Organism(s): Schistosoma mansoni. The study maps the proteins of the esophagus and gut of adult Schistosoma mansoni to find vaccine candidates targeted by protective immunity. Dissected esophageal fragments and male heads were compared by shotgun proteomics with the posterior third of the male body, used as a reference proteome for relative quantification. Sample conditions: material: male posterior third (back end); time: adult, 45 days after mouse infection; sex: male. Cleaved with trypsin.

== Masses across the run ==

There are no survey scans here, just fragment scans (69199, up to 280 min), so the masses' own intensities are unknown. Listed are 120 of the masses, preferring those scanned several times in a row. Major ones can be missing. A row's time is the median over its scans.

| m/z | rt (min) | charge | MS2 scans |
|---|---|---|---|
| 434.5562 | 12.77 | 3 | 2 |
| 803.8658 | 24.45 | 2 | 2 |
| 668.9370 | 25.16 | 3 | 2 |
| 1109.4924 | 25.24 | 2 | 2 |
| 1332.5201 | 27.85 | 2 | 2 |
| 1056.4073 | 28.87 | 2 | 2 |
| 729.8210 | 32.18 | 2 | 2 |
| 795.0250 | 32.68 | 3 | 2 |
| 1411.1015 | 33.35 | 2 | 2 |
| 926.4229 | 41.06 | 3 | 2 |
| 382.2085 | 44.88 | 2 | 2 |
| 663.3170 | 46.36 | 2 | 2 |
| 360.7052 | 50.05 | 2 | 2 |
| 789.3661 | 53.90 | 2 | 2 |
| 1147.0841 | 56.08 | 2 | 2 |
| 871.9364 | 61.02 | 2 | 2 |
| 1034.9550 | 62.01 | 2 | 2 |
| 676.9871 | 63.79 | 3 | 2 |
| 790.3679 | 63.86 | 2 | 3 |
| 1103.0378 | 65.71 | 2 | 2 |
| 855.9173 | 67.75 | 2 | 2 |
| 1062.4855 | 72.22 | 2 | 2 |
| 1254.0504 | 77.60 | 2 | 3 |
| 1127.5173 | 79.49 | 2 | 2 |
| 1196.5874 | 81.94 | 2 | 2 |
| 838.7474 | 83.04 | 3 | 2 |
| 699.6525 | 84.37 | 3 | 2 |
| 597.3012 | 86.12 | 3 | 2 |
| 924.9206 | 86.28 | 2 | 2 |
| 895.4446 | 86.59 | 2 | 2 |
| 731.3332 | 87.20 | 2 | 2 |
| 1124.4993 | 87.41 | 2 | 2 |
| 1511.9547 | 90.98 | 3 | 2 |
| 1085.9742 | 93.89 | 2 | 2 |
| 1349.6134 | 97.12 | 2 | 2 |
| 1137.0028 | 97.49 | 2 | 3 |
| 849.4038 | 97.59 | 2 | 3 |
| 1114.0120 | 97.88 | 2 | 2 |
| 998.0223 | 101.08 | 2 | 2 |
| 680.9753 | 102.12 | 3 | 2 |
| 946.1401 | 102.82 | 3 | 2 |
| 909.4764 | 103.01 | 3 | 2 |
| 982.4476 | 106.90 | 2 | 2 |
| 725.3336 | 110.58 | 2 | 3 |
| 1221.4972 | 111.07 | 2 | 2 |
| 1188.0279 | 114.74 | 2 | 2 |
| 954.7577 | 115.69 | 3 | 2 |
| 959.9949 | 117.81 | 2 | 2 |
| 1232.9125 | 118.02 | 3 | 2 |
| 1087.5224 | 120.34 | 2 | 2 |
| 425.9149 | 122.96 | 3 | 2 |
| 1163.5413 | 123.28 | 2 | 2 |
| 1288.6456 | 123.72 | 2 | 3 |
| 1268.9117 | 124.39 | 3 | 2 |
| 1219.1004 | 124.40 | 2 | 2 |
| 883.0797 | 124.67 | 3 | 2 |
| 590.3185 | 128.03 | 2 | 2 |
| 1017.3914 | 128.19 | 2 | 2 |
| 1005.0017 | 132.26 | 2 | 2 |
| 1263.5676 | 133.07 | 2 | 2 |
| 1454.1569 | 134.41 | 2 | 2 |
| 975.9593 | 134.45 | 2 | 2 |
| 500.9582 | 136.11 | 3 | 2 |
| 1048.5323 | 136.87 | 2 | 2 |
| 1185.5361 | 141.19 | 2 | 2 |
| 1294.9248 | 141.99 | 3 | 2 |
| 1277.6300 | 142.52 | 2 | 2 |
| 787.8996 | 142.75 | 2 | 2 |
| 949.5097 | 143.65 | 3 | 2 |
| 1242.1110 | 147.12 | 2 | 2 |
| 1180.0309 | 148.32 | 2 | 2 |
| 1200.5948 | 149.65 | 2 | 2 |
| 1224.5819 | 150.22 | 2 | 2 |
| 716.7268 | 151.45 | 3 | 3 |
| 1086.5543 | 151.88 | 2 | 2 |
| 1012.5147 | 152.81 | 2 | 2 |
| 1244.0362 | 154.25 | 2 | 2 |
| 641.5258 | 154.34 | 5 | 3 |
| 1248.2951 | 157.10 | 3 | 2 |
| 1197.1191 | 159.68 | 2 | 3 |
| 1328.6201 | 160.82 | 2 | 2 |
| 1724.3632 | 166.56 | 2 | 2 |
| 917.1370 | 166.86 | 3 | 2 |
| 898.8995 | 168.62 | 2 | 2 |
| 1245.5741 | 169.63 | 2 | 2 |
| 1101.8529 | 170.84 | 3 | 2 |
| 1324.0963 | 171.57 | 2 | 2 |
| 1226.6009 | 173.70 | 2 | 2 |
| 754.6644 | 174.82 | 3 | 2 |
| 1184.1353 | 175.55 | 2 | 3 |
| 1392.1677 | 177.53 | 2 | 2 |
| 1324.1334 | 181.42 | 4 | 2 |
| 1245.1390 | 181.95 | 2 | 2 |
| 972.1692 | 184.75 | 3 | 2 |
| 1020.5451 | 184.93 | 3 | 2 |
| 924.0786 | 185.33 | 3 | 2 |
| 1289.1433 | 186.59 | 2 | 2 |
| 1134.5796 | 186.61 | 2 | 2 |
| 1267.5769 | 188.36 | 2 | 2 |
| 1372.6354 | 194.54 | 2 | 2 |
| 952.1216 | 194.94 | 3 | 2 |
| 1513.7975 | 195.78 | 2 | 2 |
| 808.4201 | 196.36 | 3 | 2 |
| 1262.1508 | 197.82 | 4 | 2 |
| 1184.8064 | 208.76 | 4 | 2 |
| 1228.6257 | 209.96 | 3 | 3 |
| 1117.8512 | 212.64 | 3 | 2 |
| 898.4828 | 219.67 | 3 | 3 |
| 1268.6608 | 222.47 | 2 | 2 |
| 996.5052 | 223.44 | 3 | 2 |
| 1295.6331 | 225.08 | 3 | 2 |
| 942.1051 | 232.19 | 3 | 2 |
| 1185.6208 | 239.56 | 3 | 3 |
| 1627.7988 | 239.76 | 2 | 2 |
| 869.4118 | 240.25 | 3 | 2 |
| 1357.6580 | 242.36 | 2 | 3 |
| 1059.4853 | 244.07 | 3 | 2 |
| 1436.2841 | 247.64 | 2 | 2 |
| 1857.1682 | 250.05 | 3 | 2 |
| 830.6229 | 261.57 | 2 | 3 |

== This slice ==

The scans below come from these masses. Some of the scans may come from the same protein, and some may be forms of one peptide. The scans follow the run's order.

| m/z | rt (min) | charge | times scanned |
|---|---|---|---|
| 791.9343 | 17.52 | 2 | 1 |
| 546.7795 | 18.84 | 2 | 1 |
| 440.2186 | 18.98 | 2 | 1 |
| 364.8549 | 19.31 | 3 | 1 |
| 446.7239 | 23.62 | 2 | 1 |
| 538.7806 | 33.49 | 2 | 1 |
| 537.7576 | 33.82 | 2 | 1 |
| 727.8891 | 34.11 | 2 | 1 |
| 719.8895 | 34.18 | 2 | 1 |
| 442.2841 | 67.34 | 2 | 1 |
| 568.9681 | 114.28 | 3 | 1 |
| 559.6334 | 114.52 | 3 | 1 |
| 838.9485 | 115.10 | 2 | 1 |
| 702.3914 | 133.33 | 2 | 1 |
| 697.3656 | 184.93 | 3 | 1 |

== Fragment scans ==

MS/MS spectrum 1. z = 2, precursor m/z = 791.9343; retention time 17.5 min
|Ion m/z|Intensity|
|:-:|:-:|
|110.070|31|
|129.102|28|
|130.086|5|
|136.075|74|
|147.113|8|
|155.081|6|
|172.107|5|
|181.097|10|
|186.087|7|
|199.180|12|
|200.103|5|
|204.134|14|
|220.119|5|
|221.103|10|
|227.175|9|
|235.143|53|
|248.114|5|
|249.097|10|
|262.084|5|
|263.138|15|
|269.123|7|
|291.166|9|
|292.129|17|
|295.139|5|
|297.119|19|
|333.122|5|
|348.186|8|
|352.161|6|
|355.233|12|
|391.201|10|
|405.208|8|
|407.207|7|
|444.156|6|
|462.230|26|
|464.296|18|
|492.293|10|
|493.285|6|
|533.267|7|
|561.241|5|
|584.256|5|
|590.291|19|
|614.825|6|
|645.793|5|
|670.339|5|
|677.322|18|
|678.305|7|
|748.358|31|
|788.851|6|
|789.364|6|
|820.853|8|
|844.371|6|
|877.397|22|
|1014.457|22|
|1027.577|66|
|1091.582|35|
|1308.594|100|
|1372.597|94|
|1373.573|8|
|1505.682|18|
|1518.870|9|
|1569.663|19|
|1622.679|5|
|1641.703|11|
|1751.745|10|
Match: IIQHPVTTEAAM(ox)KK
Match confidence: fairly confident
Protein: Putative 60s ribosomal protein L23a (G4V6P4)
Marked peaks: H immonium 110.070, y1-H2O 129.102, y1-NH3 130.086, y1 147.113, a2 199.180, b2 227.175, b3 355.233, a4 464.296, b4 492.293, y4 493.285, y11²⁺ 614.825, y12-NH3²⁺ 670.339, y10-CH4SO 1027.577, y10 1091.582

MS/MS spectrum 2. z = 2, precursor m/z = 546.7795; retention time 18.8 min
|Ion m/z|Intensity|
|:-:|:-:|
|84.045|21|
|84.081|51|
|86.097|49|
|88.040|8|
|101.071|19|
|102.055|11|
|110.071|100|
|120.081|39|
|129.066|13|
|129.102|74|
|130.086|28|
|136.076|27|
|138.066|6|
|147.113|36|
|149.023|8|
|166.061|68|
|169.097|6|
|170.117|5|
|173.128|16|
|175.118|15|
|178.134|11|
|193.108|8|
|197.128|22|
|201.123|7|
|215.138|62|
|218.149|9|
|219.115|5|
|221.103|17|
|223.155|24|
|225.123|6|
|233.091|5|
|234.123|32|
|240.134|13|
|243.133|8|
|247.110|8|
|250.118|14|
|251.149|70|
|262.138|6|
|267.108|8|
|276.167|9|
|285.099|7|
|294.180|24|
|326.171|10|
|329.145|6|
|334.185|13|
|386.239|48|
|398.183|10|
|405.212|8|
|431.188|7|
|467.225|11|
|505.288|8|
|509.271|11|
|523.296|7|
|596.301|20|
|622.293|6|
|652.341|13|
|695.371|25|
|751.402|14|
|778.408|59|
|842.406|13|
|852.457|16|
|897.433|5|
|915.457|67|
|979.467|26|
Match: IHM(ox)VSSQFK
Match confidence: confident
Protein: Reticulon-like protein (A0A3Q0KD50)
Marked peaks: Q-NH3 immonium 84.045, K-NH3 immonium 84.081, L/I immonium 86.097, Q immonium 101.071, H immonium 110.071, F immonium 120.081, y1-H2O 129.102, y1-NH3 130.086, y1 147.113, a2 223.155, b2 251.149, y2 294.180, b3-CH4SO 334.185, b3 398.183, y3-NH3 405.212, y4 509.271, y5 596.301, y6 695.371, y7-CH4SO 778.408, y7 842.406, y8 979.467

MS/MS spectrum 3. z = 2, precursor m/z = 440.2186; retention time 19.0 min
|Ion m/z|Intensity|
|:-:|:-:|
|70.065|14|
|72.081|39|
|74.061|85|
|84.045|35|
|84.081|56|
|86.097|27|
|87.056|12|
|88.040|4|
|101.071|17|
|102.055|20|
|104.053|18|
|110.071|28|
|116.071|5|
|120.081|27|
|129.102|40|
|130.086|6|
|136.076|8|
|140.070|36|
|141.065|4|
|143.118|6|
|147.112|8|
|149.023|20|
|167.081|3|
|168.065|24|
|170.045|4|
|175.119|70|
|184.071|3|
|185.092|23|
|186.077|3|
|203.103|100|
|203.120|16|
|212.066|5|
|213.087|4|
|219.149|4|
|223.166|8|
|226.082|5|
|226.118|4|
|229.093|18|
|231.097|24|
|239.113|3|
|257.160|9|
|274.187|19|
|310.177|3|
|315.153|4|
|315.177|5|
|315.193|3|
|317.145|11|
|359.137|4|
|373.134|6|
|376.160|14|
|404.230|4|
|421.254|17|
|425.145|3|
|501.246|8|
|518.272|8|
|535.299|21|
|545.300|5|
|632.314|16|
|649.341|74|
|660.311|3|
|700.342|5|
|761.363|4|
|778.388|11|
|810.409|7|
Match: TENNFVR
Match confidence: confident
Protein: Reticulon-like protein (A0A3Q0KD50)
Marked peaks: V immonium 72.081, a1 74.061, E-H2O immonium 84.045, N immonium 87.056, E immonium 102.055, F immonium 120.081, y1 175.119, a2 203.103, b2-H2O 213.087, int. NN 229.093, b2 231.097, y2-NH3 257.160, y2 274.187, a3 317.145, int. NNF 376.160, y3-NH3 404.230, y3 421.254, y4-NH3 518.272, y4 535.299, y5-NH3 632.314, y5 649.341, y6-NH3 761.363, y6 778.388

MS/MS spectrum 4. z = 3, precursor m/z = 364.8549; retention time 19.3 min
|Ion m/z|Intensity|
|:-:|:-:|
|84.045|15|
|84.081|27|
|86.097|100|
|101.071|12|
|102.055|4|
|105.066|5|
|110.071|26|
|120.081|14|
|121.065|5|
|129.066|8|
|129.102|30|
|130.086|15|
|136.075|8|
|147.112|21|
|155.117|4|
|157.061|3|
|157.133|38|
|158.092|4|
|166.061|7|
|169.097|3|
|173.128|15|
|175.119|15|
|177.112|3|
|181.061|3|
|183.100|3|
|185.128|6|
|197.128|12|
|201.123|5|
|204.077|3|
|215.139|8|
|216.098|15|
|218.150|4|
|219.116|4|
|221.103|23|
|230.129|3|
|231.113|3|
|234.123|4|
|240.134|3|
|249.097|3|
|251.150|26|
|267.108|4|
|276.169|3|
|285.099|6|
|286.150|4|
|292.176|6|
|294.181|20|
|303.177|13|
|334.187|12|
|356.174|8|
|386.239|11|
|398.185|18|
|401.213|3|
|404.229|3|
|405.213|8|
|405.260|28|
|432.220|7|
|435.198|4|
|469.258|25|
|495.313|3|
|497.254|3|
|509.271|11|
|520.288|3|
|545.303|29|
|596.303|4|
The same neutral mass as scan 2, in a different charge state and at about the same time. Recurring here: scan 2's b2, b3, y1, y2, y4 and y5.
Match: IHM(ox)VSSQFK
Match confidence: confident
Protein: Reticulon-like protein (A0A3Q0KD50)
Marked peaks: Q-NH3 immonium 84.045, K-NH3 immonium 84.081, L/I immonium 86.097, Q immonium 101.071, H immonium 110.071, F immonium 120.081, y1-H2O 129.102, y1-NH3 130.086, y1 147.112, b2 251.150, y2-H2O 276.169, y2 294.181, b3-CH4SO 334.187, b3 398.185, y3-H2O 404.229, y3-NH3 405.213, a4 469.258, b4 497.254, y4 509.271, b5-CH4SO 520.288, y5 596.303

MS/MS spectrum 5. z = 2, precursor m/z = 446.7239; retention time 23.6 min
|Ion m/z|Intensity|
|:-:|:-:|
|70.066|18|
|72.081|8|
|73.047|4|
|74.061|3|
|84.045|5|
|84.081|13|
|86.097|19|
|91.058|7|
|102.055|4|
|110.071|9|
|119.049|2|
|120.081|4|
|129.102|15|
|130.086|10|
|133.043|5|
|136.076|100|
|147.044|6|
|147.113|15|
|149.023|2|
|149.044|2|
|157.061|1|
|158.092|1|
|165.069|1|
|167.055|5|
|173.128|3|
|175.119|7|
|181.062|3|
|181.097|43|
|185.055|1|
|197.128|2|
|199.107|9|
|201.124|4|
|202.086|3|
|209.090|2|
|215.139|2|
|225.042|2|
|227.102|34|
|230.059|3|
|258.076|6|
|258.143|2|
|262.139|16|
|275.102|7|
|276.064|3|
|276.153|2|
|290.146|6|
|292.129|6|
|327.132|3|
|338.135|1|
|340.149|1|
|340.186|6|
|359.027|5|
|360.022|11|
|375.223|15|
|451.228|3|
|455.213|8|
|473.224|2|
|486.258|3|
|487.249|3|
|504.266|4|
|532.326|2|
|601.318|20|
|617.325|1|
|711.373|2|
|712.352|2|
Match: YQPEIDK
Match confidence: confident
Protein: Reticulon-like protein (A0A3Q0KD50)
Marked peaks: P immonium 70.066, E-H2O immonium 84.045, K-NH3 immonium 84.081, L/I immonium 86.097, E immonium 102.055, y1-H2O 129.102, y1-NH3 130.086, Y immonium 136.076, y1 147.113, int. PE-CO 199.107, int. PE-H2O 209.090, int. PE 227.102, y2 262.139, b2-NH3 275.102, b2 292.129, int. PEI 340.186, y3 375.223, int. PEID 455.213, y4-H2O 486.258, y4 504.266, y5 601.318, y6-H2O 711.373, y6-NH3 712.352

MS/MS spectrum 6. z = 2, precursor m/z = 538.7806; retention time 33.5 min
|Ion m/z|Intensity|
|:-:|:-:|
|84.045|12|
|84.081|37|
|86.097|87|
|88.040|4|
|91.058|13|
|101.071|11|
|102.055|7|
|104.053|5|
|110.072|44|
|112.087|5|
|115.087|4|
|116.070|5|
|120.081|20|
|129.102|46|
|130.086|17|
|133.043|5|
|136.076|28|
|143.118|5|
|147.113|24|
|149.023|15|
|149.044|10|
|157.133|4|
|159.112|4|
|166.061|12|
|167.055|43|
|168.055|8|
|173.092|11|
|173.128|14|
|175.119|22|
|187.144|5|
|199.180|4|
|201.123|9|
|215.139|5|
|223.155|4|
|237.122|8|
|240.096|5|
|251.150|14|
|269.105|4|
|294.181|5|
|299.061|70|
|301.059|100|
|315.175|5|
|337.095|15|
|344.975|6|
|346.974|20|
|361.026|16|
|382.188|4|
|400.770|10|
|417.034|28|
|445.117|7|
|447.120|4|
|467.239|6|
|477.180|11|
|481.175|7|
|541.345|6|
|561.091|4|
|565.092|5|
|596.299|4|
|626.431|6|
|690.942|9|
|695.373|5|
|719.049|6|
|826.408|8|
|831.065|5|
Against scan 4, this peptide measures about 16.00 Da lighter. Recurring here: scan 4's b2, y1, y2 and y5. Shifted by that mass: that scan's b3 to 382.188.
Match: IHMVSSQFK
Match confidence: confident
Protein: Reticulon-like protein (A0A3Q0KD50)
Marked peaks: Q-NH3 immonium 84.045, K-NH3 immonium 84.081, L/I immonium 86.097, Q immonium 101.071, M immonium 104.053, H immonium 110.072, F immonium 120.081, y1-H2O 129.102, y1-NH3 130.086, y1 147.113, a2 223.155, b2 251.150, y2 294.181, b3 382.188, y5 596.299, y6 695.373, y7 826.408

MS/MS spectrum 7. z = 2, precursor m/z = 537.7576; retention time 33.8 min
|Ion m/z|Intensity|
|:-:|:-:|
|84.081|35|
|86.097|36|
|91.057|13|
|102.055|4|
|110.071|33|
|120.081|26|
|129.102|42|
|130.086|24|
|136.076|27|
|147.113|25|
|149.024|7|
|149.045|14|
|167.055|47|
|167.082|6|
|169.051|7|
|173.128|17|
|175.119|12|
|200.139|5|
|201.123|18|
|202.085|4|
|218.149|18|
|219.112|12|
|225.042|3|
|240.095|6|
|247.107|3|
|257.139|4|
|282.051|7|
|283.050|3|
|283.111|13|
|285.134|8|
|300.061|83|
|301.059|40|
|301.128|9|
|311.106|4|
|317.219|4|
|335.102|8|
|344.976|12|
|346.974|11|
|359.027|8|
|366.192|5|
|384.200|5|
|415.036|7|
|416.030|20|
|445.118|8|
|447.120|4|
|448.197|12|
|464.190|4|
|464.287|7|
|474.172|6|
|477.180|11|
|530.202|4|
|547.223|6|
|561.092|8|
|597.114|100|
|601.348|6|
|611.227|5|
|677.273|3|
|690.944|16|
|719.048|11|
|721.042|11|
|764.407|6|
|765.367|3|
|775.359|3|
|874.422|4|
Match: M(ox)YYHFVAK
Match confidence: confident
Protein: Reticulon-like protein (A0A3Q0KD50)
Marked peaks: K-NH3 immonium 84.081, H immonium 110.071, F immonium 120.081, y1-H2O 129.102, y1-NH3 130.086, Y immonium 136.076, y1 147.113, y2-H2O 200.139, y2-NH3 201.123, y2 218.149, b2-CH4SO 247.107, a2 283.111, b2 311.106, y3 317.219, int. HFV 384.200, int. YHF 448.197, int. YYH 464.190, y4 464.287, b3 474.172, y5 601.348, b4 611.227, y6 764.407

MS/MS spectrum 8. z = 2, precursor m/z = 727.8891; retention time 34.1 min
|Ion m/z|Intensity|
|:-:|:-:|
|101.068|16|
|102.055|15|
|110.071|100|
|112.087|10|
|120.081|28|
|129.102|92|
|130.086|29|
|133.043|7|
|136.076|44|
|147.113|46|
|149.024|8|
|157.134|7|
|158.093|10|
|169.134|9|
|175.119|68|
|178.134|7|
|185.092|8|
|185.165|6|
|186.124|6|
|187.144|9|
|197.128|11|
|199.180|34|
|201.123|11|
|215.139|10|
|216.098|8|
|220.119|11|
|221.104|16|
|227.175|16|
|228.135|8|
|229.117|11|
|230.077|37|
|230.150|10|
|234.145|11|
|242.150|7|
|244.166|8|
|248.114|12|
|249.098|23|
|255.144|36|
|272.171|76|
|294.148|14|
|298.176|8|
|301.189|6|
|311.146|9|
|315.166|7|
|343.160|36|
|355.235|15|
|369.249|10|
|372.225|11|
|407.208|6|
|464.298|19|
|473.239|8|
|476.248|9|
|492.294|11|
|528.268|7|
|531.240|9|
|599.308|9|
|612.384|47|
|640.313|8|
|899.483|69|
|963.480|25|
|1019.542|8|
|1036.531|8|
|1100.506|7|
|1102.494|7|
Relative to scan 1, the neutral mass is about 128.09 Da lighter. Shared peaks include that scan's b2, b3, b4 and y1. Moved by the same mass: that scan's y10 to 963.480 (y9 here).
Match: IIQHPVTTEAAM(ox)K
Match confidence: confident
Protein: Putative 60s ribosomal protein L23a (G4V6P4)
Marked peaks: E immonium 102.055, H immonium 110.071, y1-H2O 129.102, y1-NH3 130.086, y1 147.113, a2 199.180, b2 227.175, y2-CH4SO 230.150, y2 294.148, int. PVT 298.176, y3-CH4SO 301.189, b3 355.235, y4-CH4SO 372.225, a4 464.298, y9-H2O²⁺ 473.239, b4 492.294, int. PVTTE 528.268, y9-CH4SO 899.483, y9 963.480, b9 1019.542

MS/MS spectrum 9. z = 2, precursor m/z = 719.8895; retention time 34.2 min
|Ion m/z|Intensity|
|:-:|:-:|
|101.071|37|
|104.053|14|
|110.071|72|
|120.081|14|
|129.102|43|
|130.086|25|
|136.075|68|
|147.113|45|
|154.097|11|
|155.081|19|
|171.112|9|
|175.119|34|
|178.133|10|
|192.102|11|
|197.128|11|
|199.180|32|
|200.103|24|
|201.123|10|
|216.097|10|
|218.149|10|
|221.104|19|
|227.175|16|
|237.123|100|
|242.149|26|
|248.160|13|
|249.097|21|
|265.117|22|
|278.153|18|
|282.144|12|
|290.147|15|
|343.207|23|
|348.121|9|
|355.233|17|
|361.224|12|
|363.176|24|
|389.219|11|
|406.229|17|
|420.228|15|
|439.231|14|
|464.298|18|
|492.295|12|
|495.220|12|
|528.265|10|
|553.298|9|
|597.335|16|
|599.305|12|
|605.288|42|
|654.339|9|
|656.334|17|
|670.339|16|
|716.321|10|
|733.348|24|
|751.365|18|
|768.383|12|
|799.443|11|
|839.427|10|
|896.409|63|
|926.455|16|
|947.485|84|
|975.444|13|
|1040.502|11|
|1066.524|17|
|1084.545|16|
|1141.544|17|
Compared with scan 8, this peptide measures about 16.00 Da lighter. Shared peaks include scan 8's b2, b3, b4 and y1. Moved by the same mass: scan 8's y2 to 278.153, y9 to 947.485.
Match: IIQHPVTTEAAMK
Match confidence: confident
Protein: Putative 60s ribosomal protein L23a (G4V6P4)
Marked peaks: Q immonium 101.071, M immonium 104.053, H immonium 110.071, y1-H2O 129.102, y1-NH3 130.086, y1 147.113, a2 199.180, b2 227.175, y2 278.153, b3 355.233, int. QHP 363.176, y4 420.228, a4 464.298, b4 492.295, int. PVTTE 528.265, int. PVTTEA 599.305, y12-H2O²⁺ 654.339, y7-H2O 733.348, y7 751.365, y9 947.485, y10-H2O 1066.524, y10 1084.545

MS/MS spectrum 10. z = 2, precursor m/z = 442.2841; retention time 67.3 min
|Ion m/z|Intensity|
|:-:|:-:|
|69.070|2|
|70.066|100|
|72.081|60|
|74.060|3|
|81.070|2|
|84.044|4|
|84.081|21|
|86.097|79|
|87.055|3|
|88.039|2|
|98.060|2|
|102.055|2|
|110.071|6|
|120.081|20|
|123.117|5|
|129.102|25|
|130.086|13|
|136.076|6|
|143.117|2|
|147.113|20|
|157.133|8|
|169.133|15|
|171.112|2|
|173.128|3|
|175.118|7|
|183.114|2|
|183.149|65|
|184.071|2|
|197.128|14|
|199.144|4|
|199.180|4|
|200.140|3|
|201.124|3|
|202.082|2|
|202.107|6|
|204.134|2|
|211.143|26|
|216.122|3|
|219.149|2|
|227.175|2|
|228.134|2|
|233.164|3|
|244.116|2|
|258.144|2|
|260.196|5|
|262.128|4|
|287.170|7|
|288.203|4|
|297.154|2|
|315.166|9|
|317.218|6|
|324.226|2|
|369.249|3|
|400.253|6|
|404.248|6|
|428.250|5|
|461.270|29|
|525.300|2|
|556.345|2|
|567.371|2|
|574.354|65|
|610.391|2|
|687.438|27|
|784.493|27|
Match: VPIIGSGLK
Match confidence: confident
Protein: Reticulon-like protein (A0A3Q0KD50)
Marked peaks: P immonium 70.066, V immonium 72.081, K-NH3 immonium 84.081, L/I immonium 86.097, y1-H2O 129.102, y1-NH3 130.086, int. IG-CO 143.117, y1 147.113, a2 169.133, int. IG 171.112, int. PI-CO 183.149, int. GSG-H2O 184.071, b2 197.128, int. II-CO 199.180, int. GSG 202.082, int. PI 211.143, int. II 227.175, int. IGS 258.144, y2 260.196, int. IGSG 315.166, y3 317.218, int. PII 324.226, y4 404.248, y5 461.270, int. PIIGSG 525.300, y6-H2O 556.345, y6 574.354, y7 687.438, y8 784.493

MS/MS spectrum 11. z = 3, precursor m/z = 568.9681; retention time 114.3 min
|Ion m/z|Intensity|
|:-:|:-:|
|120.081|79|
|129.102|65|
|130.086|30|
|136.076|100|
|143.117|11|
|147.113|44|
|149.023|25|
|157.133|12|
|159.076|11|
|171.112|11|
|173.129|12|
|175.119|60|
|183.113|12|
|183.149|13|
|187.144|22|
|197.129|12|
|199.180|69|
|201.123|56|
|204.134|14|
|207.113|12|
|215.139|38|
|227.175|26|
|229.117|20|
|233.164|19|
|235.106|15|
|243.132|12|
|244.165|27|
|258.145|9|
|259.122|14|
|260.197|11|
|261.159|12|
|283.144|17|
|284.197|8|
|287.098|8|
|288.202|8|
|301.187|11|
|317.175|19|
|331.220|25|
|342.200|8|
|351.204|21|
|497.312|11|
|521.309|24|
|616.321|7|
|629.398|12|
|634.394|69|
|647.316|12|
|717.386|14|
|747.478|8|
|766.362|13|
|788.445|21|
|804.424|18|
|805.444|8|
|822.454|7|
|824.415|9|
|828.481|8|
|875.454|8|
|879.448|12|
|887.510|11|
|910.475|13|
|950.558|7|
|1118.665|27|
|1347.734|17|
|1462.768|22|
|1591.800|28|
Match: IEDNDTLVFIVDRR
Match confidence: fairly confident
Protein: Putative 60s ribosomal protein L23a (G4V6P4)
Marked peaks: F immonium 120.081, y1 175.119, a2 215.139, b2 243.132, y2 331.220, y6-NH3 788.445, y7-NH3 887.510, y9 1118.665, y11 1347.734, y12 1462.768, y13 1591.800

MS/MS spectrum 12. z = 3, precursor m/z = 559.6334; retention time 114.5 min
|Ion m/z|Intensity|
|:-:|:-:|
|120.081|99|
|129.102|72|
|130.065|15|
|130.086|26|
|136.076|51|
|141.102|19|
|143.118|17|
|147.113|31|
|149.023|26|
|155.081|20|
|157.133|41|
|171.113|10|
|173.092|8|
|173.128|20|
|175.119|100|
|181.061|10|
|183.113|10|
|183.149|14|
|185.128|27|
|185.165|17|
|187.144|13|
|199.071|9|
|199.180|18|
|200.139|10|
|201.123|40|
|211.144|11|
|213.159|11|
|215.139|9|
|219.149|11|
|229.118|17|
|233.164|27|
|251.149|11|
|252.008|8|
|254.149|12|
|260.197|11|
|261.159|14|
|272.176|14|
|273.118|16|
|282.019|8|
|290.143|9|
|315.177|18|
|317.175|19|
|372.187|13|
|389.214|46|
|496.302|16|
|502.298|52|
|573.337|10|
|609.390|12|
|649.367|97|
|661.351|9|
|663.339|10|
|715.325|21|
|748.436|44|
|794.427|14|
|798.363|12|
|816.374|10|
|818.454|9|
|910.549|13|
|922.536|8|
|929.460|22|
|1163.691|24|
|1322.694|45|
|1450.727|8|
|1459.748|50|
Match: KIEDNDTLVFIVDR
Match confidence: confident
Protein: Putative 60s ribosomal protein L23a (G4V6P4)
Marked peaks: F immonium 120.081, y1 175.119, y2-NH3 273.118, y2 290.143, y3-NH3 372.187, y3 389.214, y4 502.298, y5 649.367, b6 715.325, y6 748.436, b7-H2O 798.363, b7 816.374, b8 929.460

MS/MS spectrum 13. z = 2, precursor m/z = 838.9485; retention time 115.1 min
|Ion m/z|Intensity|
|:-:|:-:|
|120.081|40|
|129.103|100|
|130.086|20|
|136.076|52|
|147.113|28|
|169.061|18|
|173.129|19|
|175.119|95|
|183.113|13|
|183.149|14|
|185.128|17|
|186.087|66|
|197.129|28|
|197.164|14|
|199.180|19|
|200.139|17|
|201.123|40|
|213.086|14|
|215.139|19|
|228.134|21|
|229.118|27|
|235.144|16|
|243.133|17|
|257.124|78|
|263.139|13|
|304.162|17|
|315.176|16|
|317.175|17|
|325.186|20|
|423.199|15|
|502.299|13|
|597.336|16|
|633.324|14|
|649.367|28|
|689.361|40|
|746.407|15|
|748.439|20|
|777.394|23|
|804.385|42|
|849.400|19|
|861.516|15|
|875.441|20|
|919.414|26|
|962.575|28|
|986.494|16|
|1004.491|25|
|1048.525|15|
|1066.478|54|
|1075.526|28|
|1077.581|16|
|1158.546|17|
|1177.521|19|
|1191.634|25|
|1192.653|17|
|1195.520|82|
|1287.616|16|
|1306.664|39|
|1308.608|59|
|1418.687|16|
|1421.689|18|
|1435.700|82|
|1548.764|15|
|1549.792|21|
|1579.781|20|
The same neutral mass as scan 12, in a different charge state. Recurring here: scan 12's y1, y4, y5 and y6.
Match: KIEDNDTLVFIVDR
Match confidence: confident
Protein: Putative 60s ribosomal protein L23a (G4V6P4)
Marked peaks: F immonium 120.081, y1 175.119, y4 502.299, y5 649.367, y6 748.439, y7 861.516, y8 962.575, y9 1077.581, y10 1191.634, y11 1306.664, y12-NH3 1418.687, y12 1435.700
Looks chimeric with: EVVEM(ox)AEELTVEER, charge 2, m/z 839.89; its peaks: b2 229.118, y2 304.162, y5 633.324, y6 746.407, y7 875.441, y8 1004.491, y9 1075.526

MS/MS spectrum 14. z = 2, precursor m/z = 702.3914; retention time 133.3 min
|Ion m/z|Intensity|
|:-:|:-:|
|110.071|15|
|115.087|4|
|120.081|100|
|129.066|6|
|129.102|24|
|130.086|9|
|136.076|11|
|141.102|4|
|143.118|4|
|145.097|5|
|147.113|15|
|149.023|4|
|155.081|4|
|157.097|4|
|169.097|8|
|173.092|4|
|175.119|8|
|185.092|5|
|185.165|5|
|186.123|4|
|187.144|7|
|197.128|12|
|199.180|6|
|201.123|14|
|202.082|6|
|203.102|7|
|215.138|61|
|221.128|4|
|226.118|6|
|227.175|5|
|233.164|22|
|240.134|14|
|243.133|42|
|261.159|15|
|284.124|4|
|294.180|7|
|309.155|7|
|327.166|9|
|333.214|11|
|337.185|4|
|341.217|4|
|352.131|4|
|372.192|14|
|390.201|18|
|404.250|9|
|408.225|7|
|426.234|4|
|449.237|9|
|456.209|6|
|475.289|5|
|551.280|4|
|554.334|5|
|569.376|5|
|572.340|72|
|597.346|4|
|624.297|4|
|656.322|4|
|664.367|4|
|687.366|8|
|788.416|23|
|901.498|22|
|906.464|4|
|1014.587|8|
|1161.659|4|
Match: EIFLLTDPAASVK
Match confidence: confident
Protein: Reticulon-like protein (A0A3Q0KD50)
Marked peaks: F immonium 120.081, y1-H2O 129.102, y1-NH3 130.086, int. PA-CO 141.102, y1 147.113, int. PA 169.097, int. LL-CO 199.180, a2 215.138, int. LL 227.175, int. IF-CO 233.164, int. PAA 240.134, b2 243.133, int. IF 261.159, int. DPA 284.124, int. PAAS 327.166, y3 333.214, b3-H2O 372.192, b3 390.201, y4 404.250, int. PAASV 426.234, y5 475.289, y6-H2O 554.334, y6 572.340, y7 687.366, y8 788.416, y9 901.498, y10 1014.587, y11 1161.659

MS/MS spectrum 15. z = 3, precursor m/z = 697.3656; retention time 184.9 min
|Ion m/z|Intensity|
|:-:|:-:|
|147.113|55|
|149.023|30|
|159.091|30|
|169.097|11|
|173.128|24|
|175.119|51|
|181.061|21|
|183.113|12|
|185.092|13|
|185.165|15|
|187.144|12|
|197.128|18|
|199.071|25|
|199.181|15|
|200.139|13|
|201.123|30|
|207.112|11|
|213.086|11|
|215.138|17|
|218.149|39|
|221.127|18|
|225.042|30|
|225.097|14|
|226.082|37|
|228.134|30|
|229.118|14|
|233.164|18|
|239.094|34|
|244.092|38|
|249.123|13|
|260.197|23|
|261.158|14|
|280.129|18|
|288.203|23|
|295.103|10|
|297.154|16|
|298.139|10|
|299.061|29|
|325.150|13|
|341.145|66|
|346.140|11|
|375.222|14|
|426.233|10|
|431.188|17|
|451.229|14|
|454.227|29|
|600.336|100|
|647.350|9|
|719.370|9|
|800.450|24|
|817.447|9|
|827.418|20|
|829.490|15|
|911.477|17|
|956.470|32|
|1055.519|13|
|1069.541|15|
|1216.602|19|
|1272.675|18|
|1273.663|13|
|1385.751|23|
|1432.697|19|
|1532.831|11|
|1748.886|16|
Match: no reliable match

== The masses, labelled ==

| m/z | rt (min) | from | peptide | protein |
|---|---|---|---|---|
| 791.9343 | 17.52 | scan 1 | IIQHPVTTEAAM(ox)KK | Putative 60s ribosomal protein L23a (G4V6P4) |
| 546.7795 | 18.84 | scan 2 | IHM(ox)VSSQFK | Reticulon-like protein (A0A3Q0KD50) |
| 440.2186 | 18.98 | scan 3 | TENNFVR | Reticulon-like protein (A0A3Q0KD50) |
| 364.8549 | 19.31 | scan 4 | IHM(ox)VSSQFK | Reticulon-like protein (A0A3Q0KD50) |
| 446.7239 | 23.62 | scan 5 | YQPEIDK | Reticulon-like protein (A0A3Q0KD50) |
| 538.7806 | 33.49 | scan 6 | IHMVSSQFK | Reticulon-like protein (A0A3Q0KD50) |
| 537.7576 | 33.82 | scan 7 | M(ox)YYHFVAK | Reticulon-like protein (A0A3Q0KD50) |
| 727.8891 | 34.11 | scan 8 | IIQHPVTTEAAM(ox)K | Putative 60s ribosomal protein L23a (G4V6P4) |
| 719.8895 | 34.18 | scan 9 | IIQHPVTTEAAMK | Putative 60s ribosomal protein L23a (G4V6P4) |
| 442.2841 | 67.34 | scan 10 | VPIIGSGLK | Reticulon-like protein (A0A3Q0KD50) |
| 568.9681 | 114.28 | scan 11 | IEDNDTLVFIVDRR | Putative 60s ribosomal protein L23a (G4V6P4) |
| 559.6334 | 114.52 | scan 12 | KIEDNDTLVFIVDR | Putative 60s ribosomal protein L23a (G4V6P4) |
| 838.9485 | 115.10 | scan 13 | KIEDNDTLVFIVDR | Putative 60s ribosomal protein L23a (G4V6P4) |
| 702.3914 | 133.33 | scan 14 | EIFLLTDPAASVK | Reticulon-like protein (A0A3Q0KD50) |
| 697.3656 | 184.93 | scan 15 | unlabelled | - |

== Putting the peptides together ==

- Scans 1, 8, 9, 11, 12 and 13: 4 peptides of Putative 60s ribosomal protein L23a (G4V6P4). These scans cover residues 117-144 of its 197 residues.
- Scans 2, 3, 4, 5, 6, 7, 10 and 14: 6 peptides of Reticulon-like protein (A0A3Q0KD50). These scans cover residues 74-88, 122-134, 172-178, 187-195 and 201-209 of its 213 residues.